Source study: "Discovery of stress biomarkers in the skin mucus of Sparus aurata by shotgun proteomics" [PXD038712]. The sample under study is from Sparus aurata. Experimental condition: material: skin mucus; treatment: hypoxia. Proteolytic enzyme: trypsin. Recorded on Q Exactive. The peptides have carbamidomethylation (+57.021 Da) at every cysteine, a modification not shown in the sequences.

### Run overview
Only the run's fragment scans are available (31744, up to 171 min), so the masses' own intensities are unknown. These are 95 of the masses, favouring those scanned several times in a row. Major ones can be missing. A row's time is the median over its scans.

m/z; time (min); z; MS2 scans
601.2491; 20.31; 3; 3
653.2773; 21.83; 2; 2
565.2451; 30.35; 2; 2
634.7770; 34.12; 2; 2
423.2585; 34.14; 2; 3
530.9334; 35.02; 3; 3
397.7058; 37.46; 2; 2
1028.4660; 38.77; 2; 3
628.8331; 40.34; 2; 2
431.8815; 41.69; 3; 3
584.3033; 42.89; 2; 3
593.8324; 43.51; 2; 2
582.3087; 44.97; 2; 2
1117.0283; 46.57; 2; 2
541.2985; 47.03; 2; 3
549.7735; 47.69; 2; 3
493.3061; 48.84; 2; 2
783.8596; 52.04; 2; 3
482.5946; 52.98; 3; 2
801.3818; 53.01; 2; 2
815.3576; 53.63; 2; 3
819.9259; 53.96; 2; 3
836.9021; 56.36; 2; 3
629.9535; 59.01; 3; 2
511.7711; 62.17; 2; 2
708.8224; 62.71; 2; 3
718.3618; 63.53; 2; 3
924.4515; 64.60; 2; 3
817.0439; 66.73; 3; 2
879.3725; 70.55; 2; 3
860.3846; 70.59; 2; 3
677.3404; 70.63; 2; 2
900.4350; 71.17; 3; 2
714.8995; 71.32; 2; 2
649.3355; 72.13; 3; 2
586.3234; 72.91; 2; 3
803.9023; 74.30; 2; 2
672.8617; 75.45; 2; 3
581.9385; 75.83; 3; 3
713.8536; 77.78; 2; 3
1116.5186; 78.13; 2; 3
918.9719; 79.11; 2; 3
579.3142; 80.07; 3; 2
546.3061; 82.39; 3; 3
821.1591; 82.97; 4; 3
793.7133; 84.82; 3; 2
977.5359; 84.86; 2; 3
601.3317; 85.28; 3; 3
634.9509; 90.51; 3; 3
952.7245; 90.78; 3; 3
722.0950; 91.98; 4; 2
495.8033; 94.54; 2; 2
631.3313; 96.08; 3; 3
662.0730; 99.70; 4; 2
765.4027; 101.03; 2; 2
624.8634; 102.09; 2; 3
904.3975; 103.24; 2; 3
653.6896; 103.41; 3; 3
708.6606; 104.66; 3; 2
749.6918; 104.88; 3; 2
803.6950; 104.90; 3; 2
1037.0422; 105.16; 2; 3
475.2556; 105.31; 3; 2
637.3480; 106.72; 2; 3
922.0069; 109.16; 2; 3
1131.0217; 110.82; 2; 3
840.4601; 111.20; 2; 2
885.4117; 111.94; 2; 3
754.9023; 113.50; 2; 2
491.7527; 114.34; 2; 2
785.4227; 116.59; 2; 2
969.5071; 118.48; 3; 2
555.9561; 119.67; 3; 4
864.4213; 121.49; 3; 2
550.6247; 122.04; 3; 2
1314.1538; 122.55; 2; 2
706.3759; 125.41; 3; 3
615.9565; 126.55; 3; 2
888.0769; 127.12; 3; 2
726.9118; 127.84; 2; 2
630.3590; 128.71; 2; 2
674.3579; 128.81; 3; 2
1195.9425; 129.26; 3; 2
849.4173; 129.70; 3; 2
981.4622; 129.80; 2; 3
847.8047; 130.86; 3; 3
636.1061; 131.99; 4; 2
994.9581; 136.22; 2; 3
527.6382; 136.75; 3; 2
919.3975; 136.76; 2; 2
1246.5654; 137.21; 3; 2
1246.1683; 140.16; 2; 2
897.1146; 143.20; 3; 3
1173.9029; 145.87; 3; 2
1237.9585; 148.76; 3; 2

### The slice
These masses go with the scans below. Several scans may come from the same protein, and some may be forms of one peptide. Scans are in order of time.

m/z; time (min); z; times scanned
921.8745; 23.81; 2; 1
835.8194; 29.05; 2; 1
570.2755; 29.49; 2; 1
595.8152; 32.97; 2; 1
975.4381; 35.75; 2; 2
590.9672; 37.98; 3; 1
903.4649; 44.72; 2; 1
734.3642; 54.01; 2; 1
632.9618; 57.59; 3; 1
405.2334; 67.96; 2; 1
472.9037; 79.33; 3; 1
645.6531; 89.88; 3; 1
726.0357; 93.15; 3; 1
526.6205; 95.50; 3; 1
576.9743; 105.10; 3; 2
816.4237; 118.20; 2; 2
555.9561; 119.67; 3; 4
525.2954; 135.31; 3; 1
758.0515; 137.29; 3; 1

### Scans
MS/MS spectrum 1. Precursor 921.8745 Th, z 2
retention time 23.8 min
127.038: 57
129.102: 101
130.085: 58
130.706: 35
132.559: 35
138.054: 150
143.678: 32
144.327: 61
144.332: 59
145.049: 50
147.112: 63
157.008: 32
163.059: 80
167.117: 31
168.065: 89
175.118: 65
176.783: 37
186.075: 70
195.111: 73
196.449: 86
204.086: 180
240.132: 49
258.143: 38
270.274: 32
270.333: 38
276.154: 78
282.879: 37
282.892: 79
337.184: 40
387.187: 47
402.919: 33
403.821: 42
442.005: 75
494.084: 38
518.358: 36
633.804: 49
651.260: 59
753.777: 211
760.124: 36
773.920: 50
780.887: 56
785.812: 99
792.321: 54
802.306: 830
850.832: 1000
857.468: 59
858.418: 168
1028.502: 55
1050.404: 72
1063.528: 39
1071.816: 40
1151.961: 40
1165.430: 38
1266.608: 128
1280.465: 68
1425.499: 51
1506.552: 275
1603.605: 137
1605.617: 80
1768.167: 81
Annotation: y1 (147.11), y2 (276.15), y6 (792.32), y8 (1050.40), y9 (1165.43), y10 (1280.47), y12 (1506.55), y12++ (753.78), y13 (1603.61), y13++ (802.31), y14++ (850.83), b3 (240.13), b4 (337.18), y1-H2O (129.10), y1-NH3 (130.09), y2-H2O (258.14), y3-H2O (387.19), internal PP-CO (167.12), internal PP (195.11), internal PPPEDD (651.26)
Potential peptides:
1) AAPPPEDDEEEEEEEK 99%

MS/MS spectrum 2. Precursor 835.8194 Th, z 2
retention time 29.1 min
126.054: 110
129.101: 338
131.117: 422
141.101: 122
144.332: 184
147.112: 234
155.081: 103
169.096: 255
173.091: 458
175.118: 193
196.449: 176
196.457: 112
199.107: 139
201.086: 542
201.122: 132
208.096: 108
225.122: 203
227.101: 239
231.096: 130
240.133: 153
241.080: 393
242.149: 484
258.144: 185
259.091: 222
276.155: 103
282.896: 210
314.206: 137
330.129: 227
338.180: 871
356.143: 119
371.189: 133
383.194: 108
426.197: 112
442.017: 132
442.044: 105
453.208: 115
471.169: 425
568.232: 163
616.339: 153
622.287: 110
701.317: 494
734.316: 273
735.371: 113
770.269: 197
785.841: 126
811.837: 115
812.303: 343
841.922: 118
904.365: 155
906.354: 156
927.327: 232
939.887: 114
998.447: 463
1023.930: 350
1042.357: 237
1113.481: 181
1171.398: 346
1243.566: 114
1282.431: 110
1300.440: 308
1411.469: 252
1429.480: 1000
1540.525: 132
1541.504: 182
Annotation: y1 (175.12), y2 (338.18), y3 (453.21), y4 (568.23), y6 (812.30), y7 (927.33), y8 (1042.36), y9 (1171.40), y10 (1300.44), y11 (1429.48), b2 (242.15), b3 (371.19), y10-H2O (1282.43), y11-H2O (1411.47), y12-NH3 (1540.53), y12-H2O++ (770.27), b2-NH3 (225.12)
Potential peptides:
1) IQEEEDDEDDDYR 99%

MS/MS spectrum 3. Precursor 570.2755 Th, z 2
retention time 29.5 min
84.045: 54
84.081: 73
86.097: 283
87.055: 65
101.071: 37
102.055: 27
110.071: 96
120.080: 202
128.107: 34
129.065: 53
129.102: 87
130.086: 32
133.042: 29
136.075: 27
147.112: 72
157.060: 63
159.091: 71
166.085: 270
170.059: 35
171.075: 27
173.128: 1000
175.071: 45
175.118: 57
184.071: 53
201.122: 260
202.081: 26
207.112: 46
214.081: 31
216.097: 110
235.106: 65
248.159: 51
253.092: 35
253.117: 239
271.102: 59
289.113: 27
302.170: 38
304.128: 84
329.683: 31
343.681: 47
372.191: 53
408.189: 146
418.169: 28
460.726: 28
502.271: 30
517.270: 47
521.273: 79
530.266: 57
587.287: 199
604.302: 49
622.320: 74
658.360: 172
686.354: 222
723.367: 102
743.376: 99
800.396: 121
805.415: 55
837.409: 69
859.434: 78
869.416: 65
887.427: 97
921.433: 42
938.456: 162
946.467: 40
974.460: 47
Annotation: y1 (166.09), y2 (253.12), b6 (530.27), b7 (587.29), b8 (686.35), b8++ (343.68), b9 (743.38), b9++ (372.19), b10 (800.40), b11 (887.43), b12 (974.46), y2-H2O (235.11), b11-H2O (869.42), a6 (502.27), a8 (658.36), a11 (859.43), a12 (946.47), internal GGS-H2O (184.07), internal GGS (202.08), internal TGG (216.10), internal GGSS (289.11), imm F (120.08)
Potential peptides:
1) RSTGGAGVGGSSF 99%

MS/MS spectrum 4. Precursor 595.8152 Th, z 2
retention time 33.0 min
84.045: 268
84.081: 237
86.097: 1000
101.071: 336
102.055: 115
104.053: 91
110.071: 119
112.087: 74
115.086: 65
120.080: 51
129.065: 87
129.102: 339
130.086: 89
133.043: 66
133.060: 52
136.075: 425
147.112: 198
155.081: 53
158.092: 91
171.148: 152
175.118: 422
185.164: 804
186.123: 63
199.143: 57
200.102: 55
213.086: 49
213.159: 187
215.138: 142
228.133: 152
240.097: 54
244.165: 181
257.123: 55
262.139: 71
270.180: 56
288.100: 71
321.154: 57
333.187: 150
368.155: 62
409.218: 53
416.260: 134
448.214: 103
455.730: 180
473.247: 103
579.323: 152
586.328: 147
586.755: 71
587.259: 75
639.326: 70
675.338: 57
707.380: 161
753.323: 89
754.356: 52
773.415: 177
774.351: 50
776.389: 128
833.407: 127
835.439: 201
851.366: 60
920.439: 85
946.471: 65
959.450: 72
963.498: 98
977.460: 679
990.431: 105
Annotation: y1 (175.12), y4 (416.26), y5 (579.32), y6 (707.38), y7 (835.44), y8 (963.50), b2 (129.07), b3 (228.13), y1-NH3 (158.09), y8-NH3 (946.47), a2 (101.07), imm Q-NH3 (84.05), imm L/I (86.10), imm R-NH3 (112.09), imm Y (136.08)
Potential peptides:
1) AGVQQQYGAIR 98%
Looks chimeric with: VIGSGTNLDSAR/2 at m/z 595.31, with b2 (213.16), b3 (270.18), y3 (333.19), y4 (448.21), y6 (675.34), y7 (776.39), y8 (833.41), y9 (920.44), y10 (977.46)

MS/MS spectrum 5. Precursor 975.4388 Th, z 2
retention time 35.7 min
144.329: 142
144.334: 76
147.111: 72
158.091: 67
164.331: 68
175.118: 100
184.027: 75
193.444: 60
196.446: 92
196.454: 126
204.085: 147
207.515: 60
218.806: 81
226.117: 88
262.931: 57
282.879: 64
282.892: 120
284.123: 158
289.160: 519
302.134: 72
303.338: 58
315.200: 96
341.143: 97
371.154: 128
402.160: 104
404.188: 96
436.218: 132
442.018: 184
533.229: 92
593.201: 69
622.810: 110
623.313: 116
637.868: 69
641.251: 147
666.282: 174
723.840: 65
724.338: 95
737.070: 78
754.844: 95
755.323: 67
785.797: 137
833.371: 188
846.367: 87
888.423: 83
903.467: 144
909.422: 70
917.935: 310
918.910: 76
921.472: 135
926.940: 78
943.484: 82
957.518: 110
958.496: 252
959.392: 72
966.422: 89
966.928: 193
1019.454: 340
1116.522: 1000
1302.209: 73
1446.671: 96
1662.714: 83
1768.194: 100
Annotation: y1 (175.12), y2 (289.16), y3 (404.19), y4 (533.23), y7 (833.37), y10 (1116.52), y11++ (622.81), y13 (1446.67), y13++ (723.84), y17++ (918.91), b3 (302.13), y1-NH3 (158.09), b3-H2O (284.12), b4-H2O (371.15), p-H2O++ (966.42), p-NH3++ (966.93), y11++ iso1 (623.31), y13++ iso1 (724.34)
Potential peptides:
1) (+42.01)-ASTSDSDKPSVSNVEDNR 99%

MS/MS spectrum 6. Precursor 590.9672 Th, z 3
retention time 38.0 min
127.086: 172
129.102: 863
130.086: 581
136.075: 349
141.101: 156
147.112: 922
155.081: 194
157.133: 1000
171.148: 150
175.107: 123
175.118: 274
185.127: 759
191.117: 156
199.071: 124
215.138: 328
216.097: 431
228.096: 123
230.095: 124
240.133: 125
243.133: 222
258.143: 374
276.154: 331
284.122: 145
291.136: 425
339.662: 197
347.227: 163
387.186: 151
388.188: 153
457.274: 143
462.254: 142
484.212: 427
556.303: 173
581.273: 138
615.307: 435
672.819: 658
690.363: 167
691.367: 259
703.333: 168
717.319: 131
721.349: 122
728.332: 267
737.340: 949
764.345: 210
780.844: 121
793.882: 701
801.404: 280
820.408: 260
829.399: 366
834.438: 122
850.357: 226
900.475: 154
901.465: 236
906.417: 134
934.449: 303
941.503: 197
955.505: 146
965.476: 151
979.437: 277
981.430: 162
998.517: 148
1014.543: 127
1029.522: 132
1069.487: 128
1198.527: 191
Annotation: y1 (147.11), y2 (276.15), y8 (941.50), y11++ (615.31), y12++ (672.82), y13++ (737.34), y14++ (793.88), y15++ (829.40), b2 (185.13), y1-H2O (129.10), y1-NH3 (130.09), y2-H2O (258.14), y3-H2O (387.19), y13-H2O++ (728.33), a2 (157.13), internal IE-CO (215.14), internal IE (243.13)
Potential peptides:
1) LAIEDSNSPRPSVEEK 99%

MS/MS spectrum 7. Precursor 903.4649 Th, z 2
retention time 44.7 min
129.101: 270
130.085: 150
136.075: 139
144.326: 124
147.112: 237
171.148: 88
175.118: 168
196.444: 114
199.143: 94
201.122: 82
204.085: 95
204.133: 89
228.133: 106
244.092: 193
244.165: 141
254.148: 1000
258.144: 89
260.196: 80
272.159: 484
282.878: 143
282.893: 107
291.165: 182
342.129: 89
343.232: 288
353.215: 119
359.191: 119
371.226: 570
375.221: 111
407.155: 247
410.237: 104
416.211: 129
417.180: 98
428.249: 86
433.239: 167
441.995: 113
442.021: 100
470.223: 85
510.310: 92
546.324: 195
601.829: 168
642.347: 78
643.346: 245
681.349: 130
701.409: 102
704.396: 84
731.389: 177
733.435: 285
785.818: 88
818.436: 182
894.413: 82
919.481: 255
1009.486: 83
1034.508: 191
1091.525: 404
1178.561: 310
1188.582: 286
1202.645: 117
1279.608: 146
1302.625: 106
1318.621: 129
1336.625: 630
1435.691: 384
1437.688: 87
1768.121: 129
Annotation: y1 (147.11), y4 (433.24), y5 (546.32), y7 (704.40), y9 (818.44), y10 (919.48), y11 (1034.51), y12 (1091.53), y13 (1178.56), y14 (1279.61), y15 (1336.63), y16 (1435.69), b3 (272.16), b4 (371.23), y1-H2O (129.10), y1-NH3 (130.09), y2-NH3 (201.12), y4-NH3 (416.21), y15-H2O (1318.62), b3-H2O (254.15), b4-H2O (353.22), a3 (244.17), a4 (343.23), internal VV-CO (171.15), internal VV (199.14), internal VGT (258.14)
Potential peptides:
1) ATVVVGTSGDTGGSAIQSAK 99%

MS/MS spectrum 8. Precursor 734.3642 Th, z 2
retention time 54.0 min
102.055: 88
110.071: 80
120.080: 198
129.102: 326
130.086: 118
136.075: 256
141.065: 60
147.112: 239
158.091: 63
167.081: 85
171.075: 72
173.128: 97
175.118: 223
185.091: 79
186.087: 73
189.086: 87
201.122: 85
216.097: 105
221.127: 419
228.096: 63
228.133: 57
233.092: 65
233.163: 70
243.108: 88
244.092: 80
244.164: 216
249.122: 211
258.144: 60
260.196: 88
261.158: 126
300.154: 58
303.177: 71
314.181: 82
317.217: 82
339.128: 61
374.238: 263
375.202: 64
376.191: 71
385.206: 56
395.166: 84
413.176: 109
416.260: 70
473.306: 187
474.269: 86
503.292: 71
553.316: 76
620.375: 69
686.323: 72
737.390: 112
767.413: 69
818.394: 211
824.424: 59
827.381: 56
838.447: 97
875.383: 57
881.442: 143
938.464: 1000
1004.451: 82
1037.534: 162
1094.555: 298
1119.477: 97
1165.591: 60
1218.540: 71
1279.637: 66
Annotation: y1 (175.12), y2 (303.18), y3 (416.26), y4 (503.29), y6 (737.39), y7 (824.42), y8 (881.44), y9 (938.46), y10 (1037.53), y11 (1094.56), y12 (1165.59), y14 (1279.64), b2 (189.09), y1-NH3 (158.09), b2-H2O (171.08), b3-H2O (228.10), b6-H2O (413.18), internal GGA (186.09), internal TGG (216.10), internal AGV (228.13), internal GGAG (243.11), imm F (120.08)
Potential peptides:
1) STGGAGVGGSSFSIQR 99%

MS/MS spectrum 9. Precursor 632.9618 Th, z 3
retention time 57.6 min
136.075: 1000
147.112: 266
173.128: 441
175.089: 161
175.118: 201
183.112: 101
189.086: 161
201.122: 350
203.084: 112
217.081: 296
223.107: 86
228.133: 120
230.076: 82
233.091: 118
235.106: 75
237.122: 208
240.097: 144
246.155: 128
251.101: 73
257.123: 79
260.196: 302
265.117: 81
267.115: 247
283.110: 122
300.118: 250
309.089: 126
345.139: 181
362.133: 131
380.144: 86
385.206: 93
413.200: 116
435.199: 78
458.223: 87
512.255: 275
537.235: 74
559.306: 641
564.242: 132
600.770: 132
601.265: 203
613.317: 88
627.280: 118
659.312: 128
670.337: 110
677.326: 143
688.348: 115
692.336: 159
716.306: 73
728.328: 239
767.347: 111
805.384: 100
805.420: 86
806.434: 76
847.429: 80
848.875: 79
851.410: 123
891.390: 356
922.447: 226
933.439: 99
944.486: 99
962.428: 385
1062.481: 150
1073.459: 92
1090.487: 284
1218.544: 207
Annotation: y1 (175.12), y2 (246.16), y4 (512.26), y5 (627.28), y6 (728.33), y7 (891.39), y8 (962.43), y9 (1090.49), y10 (1218.54), y11++ (659.31), y13++ (767.35), y14++ (848.88), b2 (201.12), y9-NH3 (1073.46), y9-NH3++ (537.24), y10-H2O++ (600.77), y10-NH3++ (601.27), b2-H2O (183.11), a2 (173.13), internal YS-CO (223.11), internal VQ (228.13), internal YS-H2O (233.09), internal AY (235.11), internal TY-CO (237.12), internal YS (251.10), internal QQ (257.12), internal TY (265.12), internal YSE-H2O (362.13), internal YSE (380.14), imm Y (136.08)
Potential peptides:
1) VTYSEVQQAYTDHEAR 99%
Looks chimeric with: SEQLLTAMQNK/2 at m/z 631.83, with y1 (147.11), b2 (217.08), b3 (345.14), b4 (458.22), y6 (692.34), y7 (805.42)

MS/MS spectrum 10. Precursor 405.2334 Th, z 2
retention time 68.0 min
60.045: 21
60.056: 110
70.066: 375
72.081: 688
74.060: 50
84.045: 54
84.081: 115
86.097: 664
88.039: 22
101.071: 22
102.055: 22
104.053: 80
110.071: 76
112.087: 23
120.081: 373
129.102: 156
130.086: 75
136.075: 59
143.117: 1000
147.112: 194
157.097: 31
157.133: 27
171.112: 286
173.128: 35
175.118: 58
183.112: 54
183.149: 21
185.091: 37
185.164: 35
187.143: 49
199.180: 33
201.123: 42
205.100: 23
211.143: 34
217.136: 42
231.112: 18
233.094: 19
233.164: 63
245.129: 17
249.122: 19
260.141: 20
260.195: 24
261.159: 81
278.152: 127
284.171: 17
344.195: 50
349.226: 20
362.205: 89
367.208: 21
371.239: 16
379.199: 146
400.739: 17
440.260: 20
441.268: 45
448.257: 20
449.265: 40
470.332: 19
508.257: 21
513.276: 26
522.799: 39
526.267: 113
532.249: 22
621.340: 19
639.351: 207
Annotation: y1 (147.11), y2 (278.15), y3 (379.20), y4 (526.27), y5 (639.35), b2 (171.11), y1-H2O (129.10), y1-NH3 (130.09), y2-H2O (260.14), y4-H2O (508.26), y5-H2O (621.34), a2 (143.12), internal TM-CO (205.10), internal FT-H2O (231.11), internal TM (233.09), internal LF-CO (233.16), internal FT (249.12), internal LF (261.16), internal LFT-H2O (344.20), internal LFT (362.21), imm V (72.08), imm T (74.06), imm K-NH3 (84.08), imm L/I (86.10), imm M (104.05), imm F (120.08)
Potential peptides:
1) AVLFTMK 99%

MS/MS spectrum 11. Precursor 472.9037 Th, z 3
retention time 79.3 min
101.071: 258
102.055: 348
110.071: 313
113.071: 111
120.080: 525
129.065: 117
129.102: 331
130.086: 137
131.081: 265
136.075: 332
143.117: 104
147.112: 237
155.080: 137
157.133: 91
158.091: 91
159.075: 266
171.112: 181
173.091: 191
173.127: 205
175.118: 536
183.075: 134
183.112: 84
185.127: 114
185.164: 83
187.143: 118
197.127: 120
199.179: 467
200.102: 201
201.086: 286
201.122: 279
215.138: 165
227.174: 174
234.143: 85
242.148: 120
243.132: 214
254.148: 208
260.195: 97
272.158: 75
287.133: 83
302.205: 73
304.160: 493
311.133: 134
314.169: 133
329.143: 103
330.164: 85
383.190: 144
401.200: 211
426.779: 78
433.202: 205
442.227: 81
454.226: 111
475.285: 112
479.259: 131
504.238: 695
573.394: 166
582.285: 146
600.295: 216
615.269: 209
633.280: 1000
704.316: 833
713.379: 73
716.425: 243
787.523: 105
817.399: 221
Annotation: y1 (175.12), y2 (304.16), y3 (433.20), y4 (504.24), y5 (633.28), y6 (704.32), y7 (817.40), b2 (159.08), b3 (272.16), b4 (401.20), b6 (600.30), b7 (713.38), y1-NH3 (158.09), y2-NH3 (287.13), y5-H2O (615.27), b3-H2O (254.15), b4-H2O (383.19), b5-H2O (454.23), b6-H2O (582.29), a2 (131.08), internal IA-CO (157.13), internal EA-CO (173.09), internal SL-CO (173.13), internal EA-H2O (183.08), internal SL-H2O (183.11), internal IA (185.13), internal AQ (200.10), internal EA (201.09), internal SL (201.12), internal LE-CO (215.14), internal QI (242.15), internal LE (243.13), internal EAQ-H2O (311.13), internal LEA (314.17), internal EAQ (329.14), internal SLE (330.16), internal LEAQ (442.23), imm Q (101.07), imm E (102.06)
Potential peptides:
1) ASLEAQIAEAEER 99%

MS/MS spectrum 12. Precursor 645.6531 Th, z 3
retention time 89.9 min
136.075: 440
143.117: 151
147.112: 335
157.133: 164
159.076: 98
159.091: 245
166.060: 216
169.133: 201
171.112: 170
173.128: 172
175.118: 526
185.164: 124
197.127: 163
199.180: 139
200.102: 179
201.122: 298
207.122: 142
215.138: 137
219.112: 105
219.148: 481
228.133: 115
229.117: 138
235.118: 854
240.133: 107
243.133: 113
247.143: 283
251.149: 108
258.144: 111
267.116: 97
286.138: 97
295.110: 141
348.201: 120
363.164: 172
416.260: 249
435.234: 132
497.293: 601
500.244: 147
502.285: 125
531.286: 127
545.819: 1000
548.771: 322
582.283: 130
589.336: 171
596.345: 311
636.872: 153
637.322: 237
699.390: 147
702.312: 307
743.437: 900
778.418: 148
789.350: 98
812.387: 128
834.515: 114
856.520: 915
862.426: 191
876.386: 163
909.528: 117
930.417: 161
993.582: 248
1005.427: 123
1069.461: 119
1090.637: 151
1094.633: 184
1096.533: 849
Annotation: y1 (175.12), y7 (862.43), y8++ (500.24), y9 (1096.53), y9++ (548.77), b2 (247.14), a2 (219.15), internal AQY (363.16), imm Y (136.08)
Potential peptides:
1) VFAQYMVPHNLETTER 90%
Looks chimeric with: LSPHLVLDQLR/2 at m/z 645.88, with b2 (201.12), y3 (416.26), b4 (435.23), y4 (531.29), y6 (743.44), y7 (856.52), y8 (993.58), y9 (1090.64)

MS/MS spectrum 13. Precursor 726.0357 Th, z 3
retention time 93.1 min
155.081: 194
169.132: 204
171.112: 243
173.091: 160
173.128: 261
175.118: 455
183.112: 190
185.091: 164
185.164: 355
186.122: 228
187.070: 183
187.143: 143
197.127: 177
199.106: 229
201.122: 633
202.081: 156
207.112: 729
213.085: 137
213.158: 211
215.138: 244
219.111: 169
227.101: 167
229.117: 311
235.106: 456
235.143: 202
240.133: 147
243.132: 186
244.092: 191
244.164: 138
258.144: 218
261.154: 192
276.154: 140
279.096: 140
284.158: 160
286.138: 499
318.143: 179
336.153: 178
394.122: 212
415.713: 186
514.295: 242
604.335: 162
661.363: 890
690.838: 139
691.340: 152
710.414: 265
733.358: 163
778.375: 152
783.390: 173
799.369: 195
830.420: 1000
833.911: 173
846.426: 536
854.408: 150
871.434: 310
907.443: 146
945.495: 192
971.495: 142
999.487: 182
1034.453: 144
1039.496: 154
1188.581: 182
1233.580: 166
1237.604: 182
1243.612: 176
Annotation: y2 (276.15), y8 (830.42), y8++ (415.71), y12 (1243.61), y13++ (690.84), y16++ (871.43), y18++ (971.50), b2 (235.11), b3 (336.15), b11 (1233.58), y2-H2O (258.14), b3-H2O (318.14), b14-NH3++ (778.38), a2 (207.11), internal EGG (244.09), y13++ iso1 (691.34)
Potential peptides:
1) YATVLFTHGDQLPEGGTIEK 90%

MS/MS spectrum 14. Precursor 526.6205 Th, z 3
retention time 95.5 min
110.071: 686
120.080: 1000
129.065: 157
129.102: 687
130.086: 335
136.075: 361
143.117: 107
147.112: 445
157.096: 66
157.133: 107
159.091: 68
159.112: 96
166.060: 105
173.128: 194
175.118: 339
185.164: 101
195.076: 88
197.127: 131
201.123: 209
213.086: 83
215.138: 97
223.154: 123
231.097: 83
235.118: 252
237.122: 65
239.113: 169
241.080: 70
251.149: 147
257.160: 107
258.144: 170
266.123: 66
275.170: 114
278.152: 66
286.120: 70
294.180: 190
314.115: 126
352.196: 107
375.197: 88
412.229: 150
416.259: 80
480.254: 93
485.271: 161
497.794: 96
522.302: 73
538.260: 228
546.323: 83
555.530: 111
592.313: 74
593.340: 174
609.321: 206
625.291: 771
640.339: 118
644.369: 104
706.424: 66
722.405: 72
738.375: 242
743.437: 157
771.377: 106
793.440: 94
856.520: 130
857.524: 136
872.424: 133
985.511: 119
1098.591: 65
Annotation: y1 (147.11), y2 (275.17), y3 (412.23), y5 (640.34), y6 (771.38), y7 (872.42), y8 (985.51), y9 (1098.59), b2 (129.07), b5 (480.25), b6 (593.34), b7 (706.42), y1-H2O (129.10), y1-NH3 (130.09), y2-NH3 (258.14), y10-H2O++ (609.32), internal LTH (352.20), imm H (110.07)
Potential peptides:
1) AGLTHIITMDLHQK 65%
2) AGLTHLITMDLHQK 30%
Mass alone cannot separate the I and L versions.
Looks chimeric with: AGKLDPHLVLDQLR/3 at m/z 525.64, with y1 (175.12), b3 (257.16), y3 (416.26), b5 (485.27), y5 (644.37), y6 (743.44), y7 (856.52)

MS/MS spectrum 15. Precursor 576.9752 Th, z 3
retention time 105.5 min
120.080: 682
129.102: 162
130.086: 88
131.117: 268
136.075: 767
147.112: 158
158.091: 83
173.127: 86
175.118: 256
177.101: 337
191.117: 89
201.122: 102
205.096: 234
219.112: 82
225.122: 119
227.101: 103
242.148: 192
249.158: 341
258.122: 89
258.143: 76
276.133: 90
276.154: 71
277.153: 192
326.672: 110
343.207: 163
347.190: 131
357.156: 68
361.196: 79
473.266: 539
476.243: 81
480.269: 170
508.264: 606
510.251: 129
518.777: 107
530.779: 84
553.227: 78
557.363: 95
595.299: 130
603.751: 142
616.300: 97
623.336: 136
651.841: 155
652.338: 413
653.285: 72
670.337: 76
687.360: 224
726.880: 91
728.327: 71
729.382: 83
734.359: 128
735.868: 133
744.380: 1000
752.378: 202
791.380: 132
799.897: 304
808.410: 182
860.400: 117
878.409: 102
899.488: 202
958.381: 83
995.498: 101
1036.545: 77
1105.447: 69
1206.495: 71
Annotation: y1 (175.12), y3 (343.21), y6 (616.30), y7 (729.38), y9 (899.49), y10 (1036.55), y10++ (518.78), y13++ (670.34), y14++ (726.88), y15++ (808.41), b2 (277.15), y1-NH3 (158.09), y15-NH3++ (799.90), a2 (249.16), imm Y (136.08)
Potential peptides:
1) IYIMATHGLLSADAPR 99%
Looks chimeric with: RFGFPEGSVELYAEK/3 at m/z 576.96, with y1 (147.11), y2 (276.15), y3 (347.19), b3 (361.20), b4 (508.26), y4 (510.25), y5 (623.34), b6 (734.36), y6 (752.38), b7 (791.38), b8 (878.41), y9 (995.50)

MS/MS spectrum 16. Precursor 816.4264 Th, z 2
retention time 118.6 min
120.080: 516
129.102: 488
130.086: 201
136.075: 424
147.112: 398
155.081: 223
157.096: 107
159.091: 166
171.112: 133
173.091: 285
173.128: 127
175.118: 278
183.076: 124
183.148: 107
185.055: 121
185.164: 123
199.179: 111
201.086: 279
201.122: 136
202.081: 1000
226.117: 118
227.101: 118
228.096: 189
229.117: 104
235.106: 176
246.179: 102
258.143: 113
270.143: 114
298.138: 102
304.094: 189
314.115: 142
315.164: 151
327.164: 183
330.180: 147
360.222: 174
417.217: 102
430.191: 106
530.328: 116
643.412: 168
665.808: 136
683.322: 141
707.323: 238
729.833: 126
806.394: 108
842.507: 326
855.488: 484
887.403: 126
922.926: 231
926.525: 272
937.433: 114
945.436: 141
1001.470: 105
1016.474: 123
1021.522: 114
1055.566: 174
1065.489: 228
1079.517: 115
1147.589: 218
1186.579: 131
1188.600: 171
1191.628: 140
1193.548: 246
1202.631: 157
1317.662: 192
Annotation: y1 (147.11), y2 (246.18), y7 (842.51), y10 (1188.60), y1-H2O (129.10), y1-NH3 (130.09), b3-H2O (228.10), b4-H2O (327.16), imm W (159.09)
Potential peptides:
1) ASSVVCADPSLLWVK 90%
Looks chimeric with: EAMDGVASLDAGHQQMVSMWQR/3 at m/z 816.37, with y1 (175.12), b2 (201.09), y5 (707.32), y6 (806.39), y7 (937.43), y8 (1065.49), y9 (1193.55)

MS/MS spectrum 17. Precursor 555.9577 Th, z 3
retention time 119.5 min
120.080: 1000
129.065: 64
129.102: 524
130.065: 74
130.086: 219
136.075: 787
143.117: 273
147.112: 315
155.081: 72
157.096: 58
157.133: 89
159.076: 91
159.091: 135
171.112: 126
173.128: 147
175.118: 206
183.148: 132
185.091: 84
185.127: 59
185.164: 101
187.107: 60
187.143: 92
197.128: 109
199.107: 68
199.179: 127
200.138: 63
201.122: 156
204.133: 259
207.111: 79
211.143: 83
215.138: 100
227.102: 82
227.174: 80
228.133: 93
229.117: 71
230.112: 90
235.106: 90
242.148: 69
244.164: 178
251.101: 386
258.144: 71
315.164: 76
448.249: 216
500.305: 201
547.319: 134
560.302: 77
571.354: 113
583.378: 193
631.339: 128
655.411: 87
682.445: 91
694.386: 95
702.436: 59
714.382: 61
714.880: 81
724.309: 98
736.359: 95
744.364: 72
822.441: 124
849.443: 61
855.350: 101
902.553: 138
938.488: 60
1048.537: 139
Annotation: y1 (175.12), y4 (448.25), y5 (547.32), y6 (694.39), y8 (822.44), y10 (1048.54), b2 (171.11), b3 (242.15), a2 (143.12), internal ASA (230.11), imm F (120.08)
Potential peptides:
1) GLASAAFPEGAFVSVSR 99%

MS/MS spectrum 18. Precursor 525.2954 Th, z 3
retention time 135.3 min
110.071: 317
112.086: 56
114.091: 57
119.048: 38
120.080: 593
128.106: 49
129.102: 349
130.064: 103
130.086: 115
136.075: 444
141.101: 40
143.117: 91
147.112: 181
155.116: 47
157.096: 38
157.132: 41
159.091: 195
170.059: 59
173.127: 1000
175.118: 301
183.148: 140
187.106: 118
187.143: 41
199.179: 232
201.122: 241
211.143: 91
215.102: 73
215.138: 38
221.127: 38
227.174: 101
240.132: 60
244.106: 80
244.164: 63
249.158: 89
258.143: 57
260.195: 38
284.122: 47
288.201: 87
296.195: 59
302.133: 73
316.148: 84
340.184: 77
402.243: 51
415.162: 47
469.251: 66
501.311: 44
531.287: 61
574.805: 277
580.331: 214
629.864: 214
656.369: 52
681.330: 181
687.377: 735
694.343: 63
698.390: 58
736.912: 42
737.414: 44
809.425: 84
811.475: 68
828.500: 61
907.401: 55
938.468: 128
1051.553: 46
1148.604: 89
Annotation: y1 (175.12), y7 (828.50), y10++ (580.33), y11++ (629.86), y12++ (687.38), y13++ (736.91), b2 (201.12), b3 (316.15), y6-NH3 (698.39), y7-NH3 (811.48), a2 (173.13), internal DVS-H2O (284.12), internal DVS (302.13), imm R-NH3 (112.09), y13++ iso1 (737.41)
Potential peptides:
1) TVDVSMILAEAIRR 90%

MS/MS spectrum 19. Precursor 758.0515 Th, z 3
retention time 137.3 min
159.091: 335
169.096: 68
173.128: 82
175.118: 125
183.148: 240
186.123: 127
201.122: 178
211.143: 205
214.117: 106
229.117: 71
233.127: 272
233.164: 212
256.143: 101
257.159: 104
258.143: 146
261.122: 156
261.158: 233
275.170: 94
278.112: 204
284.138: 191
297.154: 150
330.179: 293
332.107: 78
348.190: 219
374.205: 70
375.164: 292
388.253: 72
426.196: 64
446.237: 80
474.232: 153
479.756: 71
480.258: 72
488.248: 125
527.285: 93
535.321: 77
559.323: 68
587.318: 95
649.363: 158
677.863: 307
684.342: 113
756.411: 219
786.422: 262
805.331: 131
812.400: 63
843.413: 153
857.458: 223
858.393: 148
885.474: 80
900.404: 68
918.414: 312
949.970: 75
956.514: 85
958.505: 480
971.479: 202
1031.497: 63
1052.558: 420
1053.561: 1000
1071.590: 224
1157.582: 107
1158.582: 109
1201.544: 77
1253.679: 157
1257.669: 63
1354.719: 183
Annotation: y2 (275.17), y3 (388.25), y4 (535.32), y5 (649.36), y6 (786.42), y7 (857.46), y8 (958.51), y8++ (479.76), y9 (1071.59), y10 (1257.67), y11 (1354.72), y11++ (677.86), y14++ (843.41), y16++ (949.97), y17++ (1031.50), b2 (211.14), b3 (374.21), b4 (488.25), b5 (587.32), b8 (918.41), b10 (1201.54), y2-H2O (257.16), y2-NH3 (258.14), b8-H2O (900.40), a2 (183.15), a5 (559.32), internal SED (332.11), internal PYN (375.16), internal PYNV (474.23), imm W (159.09), y8++ iso1 (480.26)
Potential peptides:
1) LPYNVSEDPWLTAHNFLQK 99%

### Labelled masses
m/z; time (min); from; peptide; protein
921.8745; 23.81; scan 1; AAPPPEDDEEEEEEEK; PDS5B
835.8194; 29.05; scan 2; IQEEEDDEDDDYR; RPRD1B
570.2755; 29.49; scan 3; RSTGGAGVGGSSF; Keratin 4 (A0A671XAX9) (or a close relative)
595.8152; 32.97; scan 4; AGVQQQYGAIR; si:dkey-29p10.4
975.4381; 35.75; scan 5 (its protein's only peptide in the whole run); (+42.01)-ASTSDSDKPSVSNVEDNR; TDP2 (rests on one peptide)
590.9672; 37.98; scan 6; LAIEDSNSPRPSVEEK; RPRD1B
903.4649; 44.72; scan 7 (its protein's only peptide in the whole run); ATVVVGTSGDTGGSAIQSAK; THNSL2 (rests on one peptide)
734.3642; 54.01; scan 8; STGGAGVGGSSFSIQR; Keratin 4 (A0A671XAX9) (or a close relative)
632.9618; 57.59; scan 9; VTYSEVQQAYTDHEAR; si:dkey-29p10.4
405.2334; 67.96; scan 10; AVLFTMK; C-C motif chemokine (A0A671X5H0)
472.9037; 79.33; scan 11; ASLEAQIAEAEER; Keratin 4 (A0A671XAX9) (or a close relative)
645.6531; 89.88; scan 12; VFAQYMVPHNLETTER; PDS5B
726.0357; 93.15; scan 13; YATVLFTHGDQLPEGGTIEK; AIG1-type G domain-containing protein (A0A671UQ48)
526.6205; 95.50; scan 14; AGLTHIITMDLHQK (I or L uncertain); PRPSAP1
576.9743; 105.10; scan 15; IYIMATHGLLSADAPR; PRPSAP1
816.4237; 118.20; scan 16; ASSVVCADPSLLWVK; C-C motif chemokine (A0A671X5H0)
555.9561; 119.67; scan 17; GLASAAFPEGAFVSVSR; PLAA
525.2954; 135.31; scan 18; TVDVSMILAEAIRR; PRPSAP1
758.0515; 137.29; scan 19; LPYNVSEDPWLTAHNFLQK; PLAA

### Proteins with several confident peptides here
- Scans 1 and 12: 2 peptides of PDS5 cohesin associated factor B (PDS5B, A0A671XSJ4). These scans cover residues 458-473 and 1283-1298 of its 1406 residues.
- Scans 2 and 6: 2 peptides of Regulation of nuclear pre-mRNA domain containing 1B (RPRD1B, A0A671TKP3). These scans cover residues 127-142 and 152-164 of its 329 residues.
- Scans 3, 8 and 11: 3 peptides of Keratin 4 (LOC115583917, A0A671XAX9). These scans cover residues 20-36 and 350-362 of its 484 residues.
- Scans 4 and 9: 2 peptides of Si:dkey-29p10.4 (si:dkey-29p10.4, A0A671X430). These scans cover residues 440-450 and 599-614 of its 755 residues.
- Scans 10 and 16: 2 peptides of C-C motif chemokine (LOC115573652, A0A671X5H0). These scans cover residues 67-73 and 75-89 of its 112 residues.
- Scans 14, 15 and 18: 3 peptides of Phosphoribosyl pyrophosphate synthetase associated protein 1 (PRPSAP1, A0A671YLQ3). These scans cover residues 155-168, 310-325 and 355-368 of its 386 residues.
- Scans 17 and 19: 2 peptides of Phospholipase A2-activating protein (PLAA, A0A671YXC1). These scans cover residues 22-38 and 417-435 of its 799 residues.